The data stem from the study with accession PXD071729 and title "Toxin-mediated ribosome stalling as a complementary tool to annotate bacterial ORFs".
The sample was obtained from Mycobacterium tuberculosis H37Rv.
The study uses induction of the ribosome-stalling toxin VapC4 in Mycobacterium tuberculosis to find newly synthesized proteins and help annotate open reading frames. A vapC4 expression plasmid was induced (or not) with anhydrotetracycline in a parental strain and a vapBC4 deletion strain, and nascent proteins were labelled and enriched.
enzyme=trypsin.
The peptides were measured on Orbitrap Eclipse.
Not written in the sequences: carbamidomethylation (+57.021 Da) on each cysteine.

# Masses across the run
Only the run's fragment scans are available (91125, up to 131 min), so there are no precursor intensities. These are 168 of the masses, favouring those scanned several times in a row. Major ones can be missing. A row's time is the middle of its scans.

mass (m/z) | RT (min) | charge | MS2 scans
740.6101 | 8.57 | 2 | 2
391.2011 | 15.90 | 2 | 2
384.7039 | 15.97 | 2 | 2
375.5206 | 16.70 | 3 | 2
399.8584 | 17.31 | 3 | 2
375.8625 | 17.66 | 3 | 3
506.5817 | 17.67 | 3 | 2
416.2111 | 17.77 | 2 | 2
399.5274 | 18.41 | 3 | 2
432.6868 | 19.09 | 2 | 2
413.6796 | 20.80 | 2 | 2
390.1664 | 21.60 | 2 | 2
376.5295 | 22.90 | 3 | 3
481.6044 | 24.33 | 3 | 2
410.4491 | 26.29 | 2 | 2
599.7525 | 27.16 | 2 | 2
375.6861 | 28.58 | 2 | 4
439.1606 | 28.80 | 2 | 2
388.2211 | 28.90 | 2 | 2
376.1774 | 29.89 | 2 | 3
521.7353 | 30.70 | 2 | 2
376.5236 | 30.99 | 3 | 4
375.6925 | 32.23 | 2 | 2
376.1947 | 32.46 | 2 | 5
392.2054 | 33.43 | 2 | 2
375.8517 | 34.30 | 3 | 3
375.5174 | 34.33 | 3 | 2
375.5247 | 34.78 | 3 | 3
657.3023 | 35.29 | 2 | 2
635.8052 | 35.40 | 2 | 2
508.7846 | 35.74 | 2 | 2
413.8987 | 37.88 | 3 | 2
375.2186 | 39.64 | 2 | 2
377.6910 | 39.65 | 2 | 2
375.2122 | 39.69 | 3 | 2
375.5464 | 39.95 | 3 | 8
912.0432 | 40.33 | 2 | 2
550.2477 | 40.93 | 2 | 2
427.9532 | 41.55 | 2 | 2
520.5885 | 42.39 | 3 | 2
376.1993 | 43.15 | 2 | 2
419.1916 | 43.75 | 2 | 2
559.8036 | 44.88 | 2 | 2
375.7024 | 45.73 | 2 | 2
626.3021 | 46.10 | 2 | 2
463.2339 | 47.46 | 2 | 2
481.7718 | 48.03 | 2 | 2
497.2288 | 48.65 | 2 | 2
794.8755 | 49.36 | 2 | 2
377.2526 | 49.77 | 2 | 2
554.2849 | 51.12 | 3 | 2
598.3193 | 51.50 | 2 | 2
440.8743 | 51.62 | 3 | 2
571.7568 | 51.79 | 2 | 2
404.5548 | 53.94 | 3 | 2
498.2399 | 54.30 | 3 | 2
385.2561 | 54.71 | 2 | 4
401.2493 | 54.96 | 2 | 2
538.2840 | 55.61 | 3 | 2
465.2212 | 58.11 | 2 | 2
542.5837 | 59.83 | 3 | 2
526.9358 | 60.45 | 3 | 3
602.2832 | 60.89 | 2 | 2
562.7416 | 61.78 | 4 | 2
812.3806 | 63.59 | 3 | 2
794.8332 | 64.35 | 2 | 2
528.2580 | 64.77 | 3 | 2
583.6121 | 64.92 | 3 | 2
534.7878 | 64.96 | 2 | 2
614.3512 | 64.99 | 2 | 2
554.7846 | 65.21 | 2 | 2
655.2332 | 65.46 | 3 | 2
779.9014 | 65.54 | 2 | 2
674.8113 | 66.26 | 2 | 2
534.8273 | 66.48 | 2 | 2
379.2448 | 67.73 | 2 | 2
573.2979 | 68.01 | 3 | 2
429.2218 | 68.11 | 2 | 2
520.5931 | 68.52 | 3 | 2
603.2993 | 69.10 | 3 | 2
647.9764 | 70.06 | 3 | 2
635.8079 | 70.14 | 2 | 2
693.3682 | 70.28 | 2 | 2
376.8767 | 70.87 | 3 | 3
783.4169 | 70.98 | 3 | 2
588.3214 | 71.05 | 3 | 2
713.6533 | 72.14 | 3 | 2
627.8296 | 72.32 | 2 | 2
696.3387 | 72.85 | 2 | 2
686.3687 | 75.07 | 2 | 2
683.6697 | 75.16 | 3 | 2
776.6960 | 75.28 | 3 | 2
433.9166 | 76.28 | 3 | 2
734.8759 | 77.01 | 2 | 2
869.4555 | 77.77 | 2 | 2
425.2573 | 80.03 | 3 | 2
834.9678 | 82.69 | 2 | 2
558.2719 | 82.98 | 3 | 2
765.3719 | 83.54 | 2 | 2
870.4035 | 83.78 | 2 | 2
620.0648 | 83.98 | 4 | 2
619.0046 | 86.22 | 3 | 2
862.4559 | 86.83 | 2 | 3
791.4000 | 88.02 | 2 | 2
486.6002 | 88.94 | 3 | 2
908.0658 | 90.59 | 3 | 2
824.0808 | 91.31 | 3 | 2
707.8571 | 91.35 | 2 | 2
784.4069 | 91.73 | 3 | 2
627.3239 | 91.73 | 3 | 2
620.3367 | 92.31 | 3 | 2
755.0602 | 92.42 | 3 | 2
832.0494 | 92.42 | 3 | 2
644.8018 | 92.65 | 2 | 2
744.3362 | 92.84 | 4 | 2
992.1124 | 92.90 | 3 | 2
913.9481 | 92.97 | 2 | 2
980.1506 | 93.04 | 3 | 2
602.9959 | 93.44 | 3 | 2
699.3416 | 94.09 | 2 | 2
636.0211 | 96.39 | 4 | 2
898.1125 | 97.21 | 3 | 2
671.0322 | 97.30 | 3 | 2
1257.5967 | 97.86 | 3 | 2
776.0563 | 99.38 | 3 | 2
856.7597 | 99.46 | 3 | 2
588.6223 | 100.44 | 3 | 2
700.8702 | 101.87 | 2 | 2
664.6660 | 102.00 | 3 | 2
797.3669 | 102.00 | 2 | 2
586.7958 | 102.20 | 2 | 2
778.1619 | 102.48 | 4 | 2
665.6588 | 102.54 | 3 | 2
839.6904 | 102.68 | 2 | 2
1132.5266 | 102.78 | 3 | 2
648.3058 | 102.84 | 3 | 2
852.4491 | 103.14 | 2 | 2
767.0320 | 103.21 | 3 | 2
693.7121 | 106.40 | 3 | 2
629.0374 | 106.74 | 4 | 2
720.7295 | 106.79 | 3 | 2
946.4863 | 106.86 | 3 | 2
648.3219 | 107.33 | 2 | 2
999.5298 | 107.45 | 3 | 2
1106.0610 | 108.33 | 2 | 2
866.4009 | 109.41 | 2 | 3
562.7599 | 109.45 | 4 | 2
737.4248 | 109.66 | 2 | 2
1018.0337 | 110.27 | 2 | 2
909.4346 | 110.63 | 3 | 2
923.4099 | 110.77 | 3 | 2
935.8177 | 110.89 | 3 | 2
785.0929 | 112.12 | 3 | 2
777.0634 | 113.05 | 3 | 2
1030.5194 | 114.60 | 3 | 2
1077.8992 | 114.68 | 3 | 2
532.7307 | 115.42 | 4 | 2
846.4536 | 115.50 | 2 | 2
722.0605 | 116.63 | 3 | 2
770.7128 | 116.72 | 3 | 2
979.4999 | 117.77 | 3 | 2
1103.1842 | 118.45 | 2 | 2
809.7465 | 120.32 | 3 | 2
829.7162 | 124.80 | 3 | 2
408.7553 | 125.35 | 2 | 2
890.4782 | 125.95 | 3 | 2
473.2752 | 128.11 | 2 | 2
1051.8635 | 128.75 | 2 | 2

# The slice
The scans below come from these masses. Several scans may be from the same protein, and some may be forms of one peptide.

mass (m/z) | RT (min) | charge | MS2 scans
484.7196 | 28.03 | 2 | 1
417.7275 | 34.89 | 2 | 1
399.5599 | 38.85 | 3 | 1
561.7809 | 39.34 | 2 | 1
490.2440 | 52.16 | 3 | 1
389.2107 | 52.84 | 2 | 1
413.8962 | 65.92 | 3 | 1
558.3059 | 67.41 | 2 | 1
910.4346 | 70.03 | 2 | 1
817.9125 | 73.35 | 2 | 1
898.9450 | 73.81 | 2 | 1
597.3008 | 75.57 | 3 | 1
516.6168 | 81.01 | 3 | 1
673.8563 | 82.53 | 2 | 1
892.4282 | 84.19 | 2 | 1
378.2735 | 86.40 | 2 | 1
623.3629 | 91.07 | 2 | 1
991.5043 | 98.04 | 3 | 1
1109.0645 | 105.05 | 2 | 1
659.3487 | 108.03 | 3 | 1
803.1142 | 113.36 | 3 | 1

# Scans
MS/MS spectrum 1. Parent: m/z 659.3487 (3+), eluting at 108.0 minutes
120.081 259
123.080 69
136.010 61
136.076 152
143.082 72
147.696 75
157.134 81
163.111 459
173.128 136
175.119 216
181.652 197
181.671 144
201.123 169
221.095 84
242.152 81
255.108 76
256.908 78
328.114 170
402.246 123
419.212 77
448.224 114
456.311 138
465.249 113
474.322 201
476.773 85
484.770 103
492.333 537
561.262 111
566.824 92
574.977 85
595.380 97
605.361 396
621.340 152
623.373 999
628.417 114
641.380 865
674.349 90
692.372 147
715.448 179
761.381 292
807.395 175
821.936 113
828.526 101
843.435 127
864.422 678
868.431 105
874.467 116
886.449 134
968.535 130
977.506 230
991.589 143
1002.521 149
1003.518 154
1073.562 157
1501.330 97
Best hit: LSVADTGIELLGDAGVW(kyn)QK, 40%; none of these, 60%
What each peak is: 173.13 is a2, 201.12 is b2, 448.22 is y3-NH3, 465.25 is y3, 621.34 is y5, 692.37 is y6, 807.40 is y7, 864.42 is y8, 868.43 is b9-H2O, 886.45 is b9, 977.51 is y9, 1073.56 is y10-NH3

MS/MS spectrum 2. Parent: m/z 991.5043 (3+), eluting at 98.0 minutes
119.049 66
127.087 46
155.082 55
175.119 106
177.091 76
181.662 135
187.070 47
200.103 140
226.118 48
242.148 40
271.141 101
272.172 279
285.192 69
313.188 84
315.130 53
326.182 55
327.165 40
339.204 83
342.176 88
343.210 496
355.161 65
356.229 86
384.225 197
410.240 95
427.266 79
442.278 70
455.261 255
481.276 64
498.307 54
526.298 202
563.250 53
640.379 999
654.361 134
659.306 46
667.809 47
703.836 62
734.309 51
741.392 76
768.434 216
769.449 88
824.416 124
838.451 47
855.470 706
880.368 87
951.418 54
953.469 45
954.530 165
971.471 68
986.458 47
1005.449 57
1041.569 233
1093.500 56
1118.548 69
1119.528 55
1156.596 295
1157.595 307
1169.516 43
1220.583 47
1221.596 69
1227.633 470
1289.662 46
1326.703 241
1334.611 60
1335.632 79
Best hit: GAALAAAQSTEFTDAQLVADSVSQPTVAPR, 99%
What each peak is: 175.12 is y1, 187.07 is int DA, 200.10 is b3, 226.12 is int QP, 271.14 is int AAQ, 272.17 is y2, 285.19 is a4, 313.19 is b4, 315.13 is int DAQ, 326.18 is y3-NH3, 327.17 is int QPT, 342.18 is int AAAQ, 343.21 is y3, 356.23 is a5, 384.23 is b5, 427.27 is a6, 442.28 is y4, 455.26 is b6, 498.31 is a7, 526.30 is b7, 640.38 is y6, 654.36 is b8, 741.39 is b9, 768.43 is y7, 838.45 is y8-NH3, 855.47 is y8, 953.47 is b11-H2O, 954.53 is y9, 1041.57 is y10, 1118.55 is b12, 1156.60 is y11, 1157.60 is y11 13C, 1227.63 is y12, 1326.70 is y13

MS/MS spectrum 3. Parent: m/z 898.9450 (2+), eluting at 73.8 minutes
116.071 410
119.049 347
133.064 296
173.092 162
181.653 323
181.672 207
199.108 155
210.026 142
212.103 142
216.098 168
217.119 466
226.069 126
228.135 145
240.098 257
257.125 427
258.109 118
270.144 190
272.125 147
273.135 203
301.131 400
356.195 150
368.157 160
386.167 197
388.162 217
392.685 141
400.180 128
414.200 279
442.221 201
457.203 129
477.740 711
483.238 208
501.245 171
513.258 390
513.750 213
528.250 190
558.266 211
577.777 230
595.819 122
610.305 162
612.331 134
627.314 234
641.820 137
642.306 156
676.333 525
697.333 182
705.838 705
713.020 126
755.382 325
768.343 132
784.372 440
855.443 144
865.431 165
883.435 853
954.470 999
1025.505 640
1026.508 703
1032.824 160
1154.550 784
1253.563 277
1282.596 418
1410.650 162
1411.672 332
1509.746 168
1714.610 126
Best hit: HYSLGPEVAAEQQVATP, 99%
What each peak is: 116.07 is y1, 173.09 is int AT, 199.11 is y2-H2O, 217.12 is y2, 228.14 is int QV, 240.10 is int EQ-H2O, 257.13 is int QQ, 258.11 is int EQ, 270.14 is y3-H2O, 272.13 is int AAE, 273.14 is a2, 301.13 is b2, 356.20 is int QQV, 368.16 is int EQQ-H2O, 386.17 is int EQQ, 388.16 is b3, 442.22 is b8²⁺, 457.20 is int AEQQ, 477.74 is b9²⁺, 483.24 is b4-H2O, 501.25 is b4, 513.26 is b10²⁺, 558.27 is b5, 577.78 is b11²⁺, 697.33 is b13-NH3²⁺, 705.84 is b13²⁺, 755.38 is b14²⁺, 784.37 is b7, 855.44 is a8, 865.43 is b8-H2O, 883.44 is b8, 954.47 is b9, 1025.51 is b10, 1026.51 is b10 13C, 1154.55 is b11, 1282.60 is b12, 1410.65 is b13, 1509.75 is b14

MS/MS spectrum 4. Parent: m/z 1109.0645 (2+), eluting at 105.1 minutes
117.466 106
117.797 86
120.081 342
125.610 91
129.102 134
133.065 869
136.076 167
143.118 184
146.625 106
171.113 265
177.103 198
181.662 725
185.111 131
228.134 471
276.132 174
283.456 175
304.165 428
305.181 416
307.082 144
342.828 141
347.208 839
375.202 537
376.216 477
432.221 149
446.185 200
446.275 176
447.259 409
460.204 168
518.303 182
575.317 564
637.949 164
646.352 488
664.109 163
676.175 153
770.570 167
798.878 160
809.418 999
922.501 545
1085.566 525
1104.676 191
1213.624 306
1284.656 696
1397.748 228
Best hit: AVGFVGSSDIAQYIYAGAAATGK, 99%
What each peak is: 120.08 is immonium F, 129.10 is y1-H2O, 136.08 is immonium Y, 143.12 is a2, 171.11 is b2, 228.13 is b3, 304.17 is int VGF, 305.18 is y3, 347.21 is a4, 375.20 is b4, 376.22 is y4, 447.26 is y5, 575.32 is y7, 646.35 is y8, 809.42 is y9, 922.50 is y10, 1085.57 is y11, 1213.62 is y12, 1284.66 is y13, 1397.75 is y14

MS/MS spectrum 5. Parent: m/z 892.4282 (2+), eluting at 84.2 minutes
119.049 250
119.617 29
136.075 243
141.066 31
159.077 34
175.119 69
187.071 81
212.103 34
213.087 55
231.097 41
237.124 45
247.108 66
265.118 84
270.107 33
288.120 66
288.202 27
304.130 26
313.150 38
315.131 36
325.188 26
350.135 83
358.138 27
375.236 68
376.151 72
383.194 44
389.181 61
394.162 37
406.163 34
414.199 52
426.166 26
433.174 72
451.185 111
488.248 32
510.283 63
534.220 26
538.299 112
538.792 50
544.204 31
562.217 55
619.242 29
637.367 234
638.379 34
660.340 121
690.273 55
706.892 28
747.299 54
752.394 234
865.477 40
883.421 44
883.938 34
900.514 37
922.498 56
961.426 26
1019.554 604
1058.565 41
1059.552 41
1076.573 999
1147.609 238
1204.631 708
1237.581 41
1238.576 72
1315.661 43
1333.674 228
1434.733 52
Best hit: GEYTEGAGPGIDVYSLR, 99%
What each peak is: 136.08 is immonium Y, 159.08 is a2, 175.12 is y1, 187.07 is b2, 212.10 is int GPG, 213.09 is int TE-H2O, 231.10 is int TE, 237.12 is int YT-CO, 247.11 is int YT-H2O, 265.12 is int YT, 270.11 is int TEG-H2O, 288.12 is int TEG, 288.20 is y2, 315.13 is int EGAG, 325.19 is int GPGI, 350.14 is b3, 375.24 is y3, 376.15 is int EYT-H2O, 383.19 is int PGID, 394.16 is int EYT, 433.17 is b4-H2O, 451.19 is b4, 510.28 is y9²⁺, 538.30 is y4, 538.79 is y10²⁺, 562.22 is b5-H2O, 619.24 is b6-H2O, 637.37 is y5, 690.27 is b7-H2O, 747.30 is b8-H2O, 752.39 is y6, 865.48 is y7, 883.42 is p-H2O²⁺, 922.50 is y8, 1019.55 is y9, 1058.57 is y10-H2O, 1059.55 is y10-NH3, 1076.57 is y10, 1147.61 is y11, 1204.63 is y12, 1315.66 is y13-H2O, 1333.67 is y13, 1434.73 is y14

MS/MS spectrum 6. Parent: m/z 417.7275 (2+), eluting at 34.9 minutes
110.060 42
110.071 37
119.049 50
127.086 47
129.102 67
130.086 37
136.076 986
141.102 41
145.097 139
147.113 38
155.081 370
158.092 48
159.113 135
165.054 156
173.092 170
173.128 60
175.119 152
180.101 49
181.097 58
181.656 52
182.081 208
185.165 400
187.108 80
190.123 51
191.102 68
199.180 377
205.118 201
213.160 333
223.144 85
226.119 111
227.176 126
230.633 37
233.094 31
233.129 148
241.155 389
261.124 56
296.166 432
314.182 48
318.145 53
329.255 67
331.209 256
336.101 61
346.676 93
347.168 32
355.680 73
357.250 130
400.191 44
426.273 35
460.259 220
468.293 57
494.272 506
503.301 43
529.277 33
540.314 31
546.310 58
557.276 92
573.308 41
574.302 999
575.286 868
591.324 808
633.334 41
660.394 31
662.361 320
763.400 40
Best hit: ATAPYGVR, 99%
What each peak is: 136.08 is immonium Y, 145.10 is a2, 155.08 is b2-H2O, 158.09 is y1-NH3, 173.09 is b2, 175.12 is y1, 226.12 is b3-H2O, 233.13 is int PY-CO, 261.12 is int PY, 296.17 is y5²⁺, 314.18 is y3-NH3, 318.15 is int PYG, 331.21 is y3, 494.27 is y4, 574.30 is y5-NH3, 591.32 is y5, 662.36 is y6

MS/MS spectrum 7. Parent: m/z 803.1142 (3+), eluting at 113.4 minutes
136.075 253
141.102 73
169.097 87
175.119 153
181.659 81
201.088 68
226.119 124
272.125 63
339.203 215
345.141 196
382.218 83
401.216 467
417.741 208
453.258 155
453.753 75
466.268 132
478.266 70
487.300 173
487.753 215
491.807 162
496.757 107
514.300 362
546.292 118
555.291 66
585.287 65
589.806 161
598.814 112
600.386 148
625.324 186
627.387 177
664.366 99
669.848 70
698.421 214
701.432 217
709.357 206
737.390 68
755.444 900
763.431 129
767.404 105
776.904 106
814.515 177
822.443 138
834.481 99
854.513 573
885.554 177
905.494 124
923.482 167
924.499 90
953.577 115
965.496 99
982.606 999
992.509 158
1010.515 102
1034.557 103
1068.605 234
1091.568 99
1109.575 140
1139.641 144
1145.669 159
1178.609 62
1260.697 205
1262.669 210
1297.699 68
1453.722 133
Best hit: PTVPTPAVAAELDYPALTLAQLR, 99%
What each peak is: 136.08 is immonium Y, 175.12 is y1, 272.13 is int AAE, 339.20 is int PAVA, 466.27 is int PTPAV, 478.27 is b5-H2O, 487.30 is y4, 491.81 is y9²⁺, 600.39 is y5, 664.37 is b7, 701.43 is y6, 763.43 is b8, 814.52 is y7, 834.48 is b9, 885.55 is y8, 982.61 is y9, 1034.56 is b11, 1145.67 is y10, 1260.70 is y11, 1262.67 is b13

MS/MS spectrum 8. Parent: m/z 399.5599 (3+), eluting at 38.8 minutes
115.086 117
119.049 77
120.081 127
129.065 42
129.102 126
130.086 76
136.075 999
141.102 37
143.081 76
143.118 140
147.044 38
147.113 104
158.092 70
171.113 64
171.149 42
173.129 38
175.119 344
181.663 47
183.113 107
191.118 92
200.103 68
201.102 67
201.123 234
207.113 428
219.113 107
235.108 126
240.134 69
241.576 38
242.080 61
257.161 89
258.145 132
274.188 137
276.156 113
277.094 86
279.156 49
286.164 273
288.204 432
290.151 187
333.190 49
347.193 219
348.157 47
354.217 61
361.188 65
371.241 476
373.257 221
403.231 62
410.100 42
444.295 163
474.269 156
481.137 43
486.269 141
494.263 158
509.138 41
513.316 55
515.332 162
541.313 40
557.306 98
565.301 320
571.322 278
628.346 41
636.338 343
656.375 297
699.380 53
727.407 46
Best hit: AAPVSSLPAEVR, 99%
What each peak is: 115.09 is a2, 143.08 is b2, 158.09 is y1-NH3, 175.12 is y1, 240.13 is b3, 257.16 is y2-NH3, 274.19 is y2, 286.16 is y5²⁺, 403.23 is y3, 474.27 is y4, 571.32 is y5
Probably mixed in: YAAFAEK (2+), giving 147.11 is y1, 235.11 is b2, 276.16 is y2, 347.19 is y3, 494.26 is y4, 565.30 is y5, 636.34 is y6

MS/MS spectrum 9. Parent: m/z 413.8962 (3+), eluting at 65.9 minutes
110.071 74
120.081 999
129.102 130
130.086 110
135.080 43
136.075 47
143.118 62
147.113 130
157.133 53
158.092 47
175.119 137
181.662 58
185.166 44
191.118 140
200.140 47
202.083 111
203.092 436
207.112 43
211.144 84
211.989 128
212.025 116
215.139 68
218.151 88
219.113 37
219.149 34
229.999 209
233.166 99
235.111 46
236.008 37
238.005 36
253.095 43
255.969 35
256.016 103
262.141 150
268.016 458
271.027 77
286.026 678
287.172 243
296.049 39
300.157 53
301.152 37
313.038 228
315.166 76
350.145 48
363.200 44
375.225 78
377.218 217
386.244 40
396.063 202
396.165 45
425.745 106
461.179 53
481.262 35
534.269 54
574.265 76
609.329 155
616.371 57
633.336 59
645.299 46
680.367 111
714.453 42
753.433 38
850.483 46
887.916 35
Best hit: FLEPHDLAVAK, 99%
What each peak is: 110.07 is immonium H, 120.08 is immonium F, 129.10 is y1-H2O, 130.09 is y1-NH3, 147.11 is y1, 200.14 is y2-H2O, 218.15 is y2, 233.17 is a2, 300.16 is int DLA, 350.15 is int PHD, 377.22 is y7²⁺, 425.75 is y8²⁺, 481.26 is y9-H2O²⁺, 534.27 is int PHDLA, 616.37 is y6, 633.34 is int PHDLAV, 753.43 is y7, 850.48 is y8

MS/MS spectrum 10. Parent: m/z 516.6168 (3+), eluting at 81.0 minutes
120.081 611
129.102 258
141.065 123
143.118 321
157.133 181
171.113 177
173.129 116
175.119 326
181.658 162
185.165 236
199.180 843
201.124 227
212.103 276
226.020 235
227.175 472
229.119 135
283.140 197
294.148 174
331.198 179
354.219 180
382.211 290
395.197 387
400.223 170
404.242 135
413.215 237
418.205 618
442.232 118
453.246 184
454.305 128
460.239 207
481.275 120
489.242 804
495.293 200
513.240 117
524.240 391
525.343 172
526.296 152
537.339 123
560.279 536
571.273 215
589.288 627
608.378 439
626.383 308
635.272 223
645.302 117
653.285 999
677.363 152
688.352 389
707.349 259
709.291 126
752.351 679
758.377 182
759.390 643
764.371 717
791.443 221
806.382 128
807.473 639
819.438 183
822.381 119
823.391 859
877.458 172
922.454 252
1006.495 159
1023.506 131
Best hit: LLVGAATVAVEETM(ox)K, 99%
What each peak is: 129.10 is y1-H2O, 199.18 is a2, 227.18 is b2, 294.15 is y2, 331.20 is y3-CH4SO, 395.20 is y3, 454.31 is b5, 460.24 is y4-CH4SO, 524.24 is y4, 525.34 is b6, 589.29 is y5-CH4SO, 608.38 is b7-H2O, 626.38 is b7, 635.27 is y5-H2O, 653.29 is y5, 688.35 is y6-CH4SO, 752.35 is y6, 759.39 is y7-CH4SO, 823.39 is y7, 922.45 is y8, 1006.50 is y9-NH3, 1023.51 is y9

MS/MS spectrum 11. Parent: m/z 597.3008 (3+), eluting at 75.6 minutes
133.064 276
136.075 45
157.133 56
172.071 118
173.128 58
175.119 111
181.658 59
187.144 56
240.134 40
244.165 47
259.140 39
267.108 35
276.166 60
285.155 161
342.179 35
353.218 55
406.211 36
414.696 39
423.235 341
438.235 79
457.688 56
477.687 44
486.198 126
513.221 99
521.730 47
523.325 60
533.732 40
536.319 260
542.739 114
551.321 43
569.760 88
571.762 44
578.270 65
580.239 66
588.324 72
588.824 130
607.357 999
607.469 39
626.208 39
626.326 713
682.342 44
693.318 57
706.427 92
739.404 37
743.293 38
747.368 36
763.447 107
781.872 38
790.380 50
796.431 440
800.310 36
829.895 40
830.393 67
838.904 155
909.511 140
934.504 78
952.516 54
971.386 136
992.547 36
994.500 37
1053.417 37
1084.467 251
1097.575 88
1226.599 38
Best hit: LPSEHEYGNGVAIFTR, 99%
What each peak is: 136.08 is immonium Y, 175.12 is y1, 259.14 is y2-NH3, 267.11 is int EH, 276.17 is y2, 342.18 is int NGVA, 406.21 is y3-NH3, 423.24 is y3, 533.73 is b10-H2O²⁺, 536.32 is y4, 542.74 is b10²⁺, 580.24 is int PSEHE, 607.36 is y5, 682.34 is y12²⁺, 693.32 is b6, 706.43 is y6, 763.45 is y7, 781.87 is y14-NH3²⁺, 790.38 is y14²⁺, 829.90 is y15-H2O²⁺, 830.39 is y15-NH3²⁺, 838.90 is y15²⁺, 934.50 is y9, 1084.47 is b10, 1097.58 is y10
Probably mixed in: GNLIGIPGAPER (2+), giving 172.07 is b2, 285.16 is b3, 626.33 is y6, 796.43 is y8, 909.51 is y9

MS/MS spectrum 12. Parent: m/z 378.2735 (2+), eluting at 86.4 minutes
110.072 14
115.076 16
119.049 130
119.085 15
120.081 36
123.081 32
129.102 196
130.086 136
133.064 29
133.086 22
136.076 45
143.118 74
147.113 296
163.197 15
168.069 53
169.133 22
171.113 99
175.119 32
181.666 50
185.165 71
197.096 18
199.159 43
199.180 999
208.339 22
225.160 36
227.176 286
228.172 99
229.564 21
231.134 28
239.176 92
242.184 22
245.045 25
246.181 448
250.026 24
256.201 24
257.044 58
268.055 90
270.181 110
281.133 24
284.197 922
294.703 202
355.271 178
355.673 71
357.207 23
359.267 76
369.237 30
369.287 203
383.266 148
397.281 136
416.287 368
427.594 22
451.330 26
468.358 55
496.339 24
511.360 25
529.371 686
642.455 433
Best hit: ILLGLVK, 99%
What each peak is: 129.10 is y1-H2O, 130.09 is y1-NH3, 143.12 is int LG-CO, 147.11 is y1, 171.11 is int LG, 199.18 is a2, 227.18 is b2, 228.17 is y2-H2O, 246.18 is y2, 270.18 is int GLV, 284.20 is int LLG, 359.27 is y3, 369.29 is a4, 383.27 is int LGLV, 397.28 is b4, 416.29 is y4, 529.37 is y5, 642.46 is y6

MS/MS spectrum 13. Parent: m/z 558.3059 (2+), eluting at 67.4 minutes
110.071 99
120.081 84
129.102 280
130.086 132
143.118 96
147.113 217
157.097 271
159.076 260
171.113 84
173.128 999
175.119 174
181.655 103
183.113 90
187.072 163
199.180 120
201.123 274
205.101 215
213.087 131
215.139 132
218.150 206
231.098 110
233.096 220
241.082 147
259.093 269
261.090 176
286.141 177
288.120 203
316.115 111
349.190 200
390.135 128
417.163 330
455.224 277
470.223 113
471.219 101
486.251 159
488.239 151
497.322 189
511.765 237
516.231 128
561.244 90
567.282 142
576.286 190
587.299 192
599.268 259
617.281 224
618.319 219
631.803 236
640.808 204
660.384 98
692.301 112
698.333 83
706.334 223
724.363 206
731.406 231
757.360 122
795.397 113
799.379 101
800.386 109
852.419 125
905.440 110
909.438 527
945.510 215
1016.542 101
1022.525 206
Best hit: VADVLSLNER, 90%
What each peak is: 143.12 is a2, 171.11 is b2, 175.12 is y1, 286.14 is b3, 618.32 is y5, 731.41 is y6, 945.51 is y8, 1016.54 is y9
Probably mixed in: TVTGEEVTMEELGGAHTHMAK (4+), giving 147.11 is y1, 201.12 is b2, 218.15 is y2, 349.19 is y3, 486.25 is y4, 488.24 is b5, 587.30 is y5, 617.28 is b6, 724.36 is y6, 795.40 is y7, 852.42 is y8, 909.44 is y9, 1022.53 is y10

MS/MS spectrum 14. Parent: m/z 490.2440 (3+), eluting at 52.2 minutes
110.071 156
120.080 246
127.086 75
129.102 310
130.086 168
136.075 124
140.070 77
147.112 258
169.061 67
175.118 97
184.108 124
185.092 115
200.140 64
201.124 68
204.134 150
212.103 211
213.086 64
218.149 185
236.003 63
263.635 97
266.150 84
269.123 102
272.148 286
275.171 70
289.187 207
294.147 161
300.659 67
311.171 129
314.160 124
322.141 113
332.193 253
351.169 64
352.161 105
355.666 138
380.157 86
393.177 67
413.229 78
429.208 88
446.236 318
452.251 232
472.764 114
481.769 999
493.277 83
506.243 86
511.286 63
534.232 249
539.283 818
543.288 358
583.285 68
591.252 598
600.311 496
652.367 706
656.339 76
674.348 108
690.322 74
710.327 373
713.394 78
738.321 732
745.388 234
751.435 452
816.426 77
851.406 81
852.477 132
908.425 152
Best hit: EGEVHGFLGPNGAGK, 99%
What each peak is: 110.07 is immonium H, 120.08 is immonium F, 129.10 is y1-H2O, 130.09 is y1-NH3, 147.11 is y1, 169.06 is b2-H2O, 204.13 is y2, 263.64 is y6-NH3²⁺, 269.12 is int GPN, 272.15 is y6²⁺, 275.17 is y3, 300.66 is y7²⁺, 332.19 is y4, 429.21 is y5-NH3, 446.24 is y5, 534.23 is b5-H2O, 543.29 is y6, 583.29 is y7-NH3, 591.25 is b6-H2O, 600.31 is y7, 713.39 is y8, 738.32 is b7-H2O, 851.41 is b8-H2O, 908.43 is b9-H2O
Probably mixed in: QTVLSYAAK (2+), giving 218.15 is y2, 289.19 is y3, 452.25 is y4, 539.28 is y5, 652.37 is y6, 751.44 is y7, 852.48 is y8

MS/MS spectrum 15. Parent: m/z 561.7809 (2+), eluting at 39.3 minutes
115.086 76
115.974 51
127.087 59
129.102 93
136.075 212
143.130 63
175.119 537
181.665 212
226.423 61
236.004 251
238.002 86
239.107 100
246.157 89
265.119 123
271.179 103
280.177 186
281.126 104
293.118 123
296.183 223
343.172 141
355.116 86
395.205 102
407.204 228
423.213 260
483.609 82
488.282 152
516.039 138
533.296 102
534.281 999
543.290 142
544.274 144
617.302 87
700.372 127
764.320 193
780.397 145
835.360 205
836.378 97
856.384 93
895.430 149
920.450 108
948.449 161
Best hit: ARDYEEALR, 99%
What each peak is: 136.08 is immonium Y, 175.12 is y1, 271.18 is y2-NH3, 343.17 is b3, 488.28 is y4, 764.32 is b6, 780.40 is y6, 835.36 is b7, 920.45 is a8, 948.45 is b8

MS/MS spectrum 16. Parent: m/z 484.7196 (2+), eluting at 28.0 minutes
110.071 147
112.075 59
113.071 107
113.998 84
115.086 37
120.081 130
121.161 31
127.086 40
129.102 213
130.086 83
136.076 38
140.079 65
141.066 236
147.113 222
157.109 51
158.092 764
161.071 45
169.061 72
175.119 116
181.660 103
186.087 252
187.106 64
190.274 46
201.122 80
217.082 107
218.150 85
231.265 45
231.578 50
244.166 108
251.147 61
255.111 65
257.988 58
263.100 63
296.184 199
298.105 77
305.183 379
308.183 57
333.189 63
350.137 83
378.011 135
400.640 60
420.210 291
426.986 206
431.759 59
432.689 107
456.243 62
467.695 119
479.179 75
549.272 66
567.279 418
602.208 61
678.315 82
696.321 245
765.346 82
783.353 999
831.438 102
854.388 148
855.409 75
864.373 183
Best hit: NASEFDSAK, 99%
What each peak is: 120.08 is immonium F, 129.10 is y1-H2O, 130.09 is y1-NH3, 147.11 is y1, 158.09 is a2, 169.06 is b2-NH3, 186.09 is b2, 201.12 is y2-NH3, 217.08 is int SE, 218.15 is y2, 255.11 is b3-H2O, 305.18 is y3, 350.14 is int FDS, 420.21 is y4, 479.18 is int SEFD, 549.27 is y5-H2O, 567.28 is y5, 678.32 is y6-H2O, 696.32 is y6, 765.35 is y7-H2O, 783.35 is y7, 854.39 is y8

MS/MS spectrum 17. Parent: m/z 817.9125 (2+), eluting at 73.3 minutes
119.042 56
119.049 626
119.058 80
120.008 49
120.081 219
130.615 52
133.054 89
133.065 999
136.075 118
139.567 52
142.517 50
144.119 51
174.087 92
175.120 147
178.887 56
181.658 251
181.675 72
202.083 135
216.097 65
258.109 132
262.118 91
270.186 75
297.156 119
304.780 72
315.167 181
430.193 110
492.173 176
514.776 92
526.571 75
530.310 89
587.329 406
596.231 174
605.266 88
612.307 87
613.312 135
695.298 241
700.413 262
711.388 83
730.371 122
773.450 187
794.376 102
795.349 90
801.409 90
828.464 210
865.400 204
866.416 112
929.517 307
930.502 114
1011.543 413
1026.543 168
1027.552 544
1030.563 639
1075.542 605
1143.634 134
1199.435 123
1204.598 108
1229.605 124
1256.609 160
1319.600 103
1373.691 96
Best hit: FNDDITTQIGGQVAR, 99%
What each peak is: 120.08 is immonium F, 175.12 is y1, 262.12 is b2, 492.17 is b4, 530.31 is y5, 587.33 is y6, 605.27 is b5, 700.41 is y7, 828.46 is y8, 929.52 is y9, 1030.56 is y10, 1143.63 is y11, 1373.69 is y13
Probably mixed in: NSLDEPIAVVGM(ox)GCR (2+), giving 202.08 is b2, 315.17 is b3, 430.19 is b4, 596.23 is y5, 695.30 is y6, 865.40 is y8, 1075.54 is y10

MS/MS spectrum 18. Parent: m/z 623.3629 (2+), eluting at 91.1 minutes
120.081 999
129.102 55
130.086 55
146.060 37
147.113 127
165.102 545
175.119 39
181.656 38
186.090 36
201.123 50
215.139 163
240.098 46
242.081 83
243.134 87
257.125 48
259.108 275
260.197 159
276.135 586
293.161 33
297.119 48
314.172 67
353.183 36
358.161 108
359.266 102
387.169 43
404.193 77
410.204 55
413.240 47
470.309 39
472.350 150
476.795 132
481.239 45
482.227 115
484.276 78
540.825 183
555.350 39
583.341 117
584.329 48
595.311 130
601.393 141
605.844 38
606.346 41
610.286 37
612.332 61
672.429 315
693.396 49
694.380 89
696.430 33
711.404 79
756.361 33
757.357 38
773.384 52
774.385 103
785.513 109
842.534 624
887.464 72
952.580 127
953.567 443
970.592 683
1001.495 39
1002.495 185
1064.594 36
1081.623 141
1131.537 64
Best hit: FQQGLAELVIK, 99%
What each peak is: 120.08 is immonium F, 129.10 is y1-H2O, 130.09 is y1-NH3, 147.11 is y1, 215.14 is int EL-CO, 243.13 is int EL, 257.13 is int QQ, 259.11 is b2-NH3, 260.20 is y2, 276.14 is b2, 314.17 is int LAE, 359.27 is y3, 387.17 is b3-NH3, 404.19 is b3, 413.24 is int AELV, 472.35 is y4, 476.80 is y9-H2O²⁺, 540.83 is y10-H2O²⁺, 601.39 is y5, 672.43 is y6, 756.36 is b7-H2O, 757.36 is b7-NH3, 774.39 is b7, 785.51 is y7, 842.53 is y8, 887.46 is b8, 952.58 is y9-H2O, 953.57 is y9-NH3, 970.59 is y9

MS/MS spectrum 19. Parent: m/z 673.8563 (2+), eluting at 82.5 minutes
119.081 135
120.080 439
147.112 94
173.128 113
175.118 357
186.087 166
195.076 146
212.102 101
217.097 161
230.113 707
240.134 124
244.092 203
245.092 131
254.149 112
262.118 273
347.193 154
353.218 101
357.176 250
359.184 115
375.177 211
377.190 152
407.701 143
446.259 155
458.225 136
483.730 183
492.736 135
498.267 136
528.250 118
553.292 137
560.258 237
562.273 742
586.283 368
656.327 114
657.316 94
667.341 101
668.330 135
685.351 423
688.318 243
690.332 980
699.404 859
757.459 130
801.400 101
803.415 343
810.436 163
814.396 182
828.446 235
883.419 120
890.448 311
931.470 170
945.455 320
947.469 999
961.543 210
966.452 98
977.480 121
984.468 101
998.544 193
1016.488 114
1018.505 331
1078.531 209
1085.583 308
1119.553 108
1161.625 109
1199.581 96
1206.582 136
Best hit: GQEAGFTLSAPLR, 90%
What each peak is: 120.08 is immonium F, 175.12 is y1, 186.09 is b2, 757.46 is y7, 961.54 is y9, 1161.63 is y11
Probably mixed in: VNANIGNSAVTSSIAEEVDK (3+), giving 147.11 is y1, 690.33 is y6, 803.42 is y7, 890.45 is y8, 977.48 is y9, 1078.53 is y10

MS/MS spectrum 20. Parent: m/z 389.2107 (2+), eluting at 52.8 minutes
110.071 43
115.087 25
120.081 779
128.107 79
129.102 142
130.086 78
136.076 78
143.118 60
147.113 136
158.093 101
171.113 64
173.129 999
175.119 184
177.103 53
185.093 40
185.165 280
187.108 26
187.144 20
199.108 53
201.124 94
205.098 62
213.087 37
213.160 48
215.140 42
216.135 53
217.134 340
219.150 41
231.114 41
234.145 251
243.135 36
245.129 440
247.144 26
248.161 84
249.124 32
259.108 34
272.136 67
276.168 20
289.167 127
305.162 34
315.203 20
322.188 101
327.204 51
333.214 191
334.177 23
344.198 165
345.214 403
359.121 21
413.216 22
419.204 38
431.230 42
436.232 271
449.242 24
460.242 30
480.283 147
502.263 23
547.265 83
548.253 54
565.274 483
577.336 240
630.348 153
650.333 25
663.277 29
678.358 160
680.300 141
Best hit: FGLDPTK, 99%
What each peak is: 120.08 is immonium F, 129.10 is y1-H2O, 130.09 is y1-NH3, 147.11 is y1, 177.10 is a2, 205.10 is b2, 248.16 is y2, 327.20 is y3-H2O, 345.21 is y3, 460.24 is y4, 630.35 is y6

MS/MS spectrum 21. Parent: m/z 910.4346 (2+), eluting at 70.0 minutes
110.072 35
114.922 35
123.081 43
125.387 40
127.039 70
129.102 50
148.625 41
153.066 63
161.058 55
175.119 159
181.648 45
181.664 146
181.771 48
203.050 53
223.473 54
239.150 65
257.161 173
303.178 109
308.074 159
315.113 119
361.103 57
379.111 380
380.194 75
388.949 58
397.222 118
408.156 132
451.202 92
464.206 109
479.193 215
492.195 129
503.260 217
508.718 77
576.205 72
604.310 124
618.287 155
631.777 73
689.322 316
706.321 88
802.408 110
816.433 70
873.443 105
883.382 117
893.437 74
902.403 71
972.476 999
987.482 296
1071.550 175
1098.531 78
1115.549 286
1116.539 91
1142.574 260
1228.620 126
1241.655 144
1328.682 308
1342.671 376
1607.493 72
Best hit: CM(ox)AISVAVPVGDQTAER, 99%
What each peak is: 175.12 is y1, 308.07 is b2, 315.11 is b3-CH4SO, 361.10 is b3-H2O, 379.11 is b3, 492.20 is b4, 604.31 is y5, 972.48 is y9, 1071.55 is y10, 1142.57 is y11, 1241.66 is y12, 1328.68 is y13

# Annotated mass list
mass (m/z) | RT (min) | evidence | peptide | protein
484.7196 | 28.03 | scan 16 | NASEFDSAK | sigK
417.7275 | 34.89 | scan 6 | ATAPYGVR | Rv1109c
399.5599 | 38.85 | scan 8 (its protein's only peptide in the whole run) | AAPVSSLPAEVR | Uncharacterized protein (A0A655JGA1) (rests on one peptide)
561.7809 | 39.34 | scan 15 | ARDYEEALR | mmsA
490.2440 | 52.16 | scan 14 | EGEVHGFLGPNGAGK | Rv1218c
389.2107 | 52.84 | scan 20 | FGLDPTK | Rv1218c
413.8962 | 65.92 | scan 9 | FLEPHDLAVAK | DUF6036 domain-containing protein (I6WZ83)
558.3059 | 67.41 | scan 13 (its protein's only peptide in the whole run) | VADVLSLNER | Rv2685 (rests on one peptide)
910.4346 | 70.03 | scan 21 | CM(ox)AISVAVPVGDQTAER | mmsA
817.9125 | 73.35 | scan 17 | FNDDITTQIGGQVAR | Conserved protein (O05436)
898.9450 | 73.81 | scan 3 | HYSLGPEVAAEQQVATP | Rv1218c
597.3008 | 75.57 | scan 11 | LPSEHEYGNGVAIFTR | mmsA
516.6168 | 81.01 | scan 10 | LLVGAATVAVEETM(ox)K | Rv1109c
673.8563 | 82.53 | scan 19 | GQEAGFTLSAPLR | Conserved protein (O05436)
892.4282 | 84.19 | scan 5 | GEYTEGAGPGIDVYSLR | mmsA
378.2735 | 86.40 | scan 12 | ILLGLVK | Rv1218c
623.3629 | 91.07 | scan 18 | FQQGLAELVIK | Rv1109c
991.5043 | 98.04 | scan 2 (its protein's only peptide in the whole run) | GAALAAAQSTEFTDAQLVADSVSQPTVAPR | DUF7159 domain-containing protein (O07745) (rests on one peptide)
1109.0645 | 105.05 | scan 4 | AVGFVGSSDIAQYIYAGAAATGK | mmsA
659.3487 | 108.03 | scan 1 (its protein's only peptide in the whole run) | LSVADTGIELLGDAGVW(kyn)QK (only a guess) | Conserved protein (O07256), if the peptide is right (rests on one peptide)
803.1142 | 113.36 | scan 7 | PTVPTPAVAAELDYPALTLAQLR | Rv1109c

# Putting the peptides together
- Scans 3, 12, 14 and 20: 4 peptides of Multidrug efflux system ATP-binding protein Rv1218c (Rv1218c, O86311). These scans cover residues 34-48, 54-60, 125-131 and 295-311 of its 311 residues.
- Scans 4, 5, 11, 15 and 21: 5 peptides of methylmalonate-semialdehyde dehydrogenase (CoA acylating) (mmsA, O53816). These scans cover residues 122-138, 221-243, 282-298 and 406-430 of its 510 residues.
- Scans 6, 7, 10 and 18: 4 peptides of Uncharacterized protein Rv1109c (Rv1109c, P9WM59). These scans cover residues 2-24, 47-57 and 149-171 of its 212 residues.
- Scans 17 and 19: 2 peptides of Conserved protein (Rv3909, O05436). These scans cover residues 128-140 and 563-577 of its 802 residues.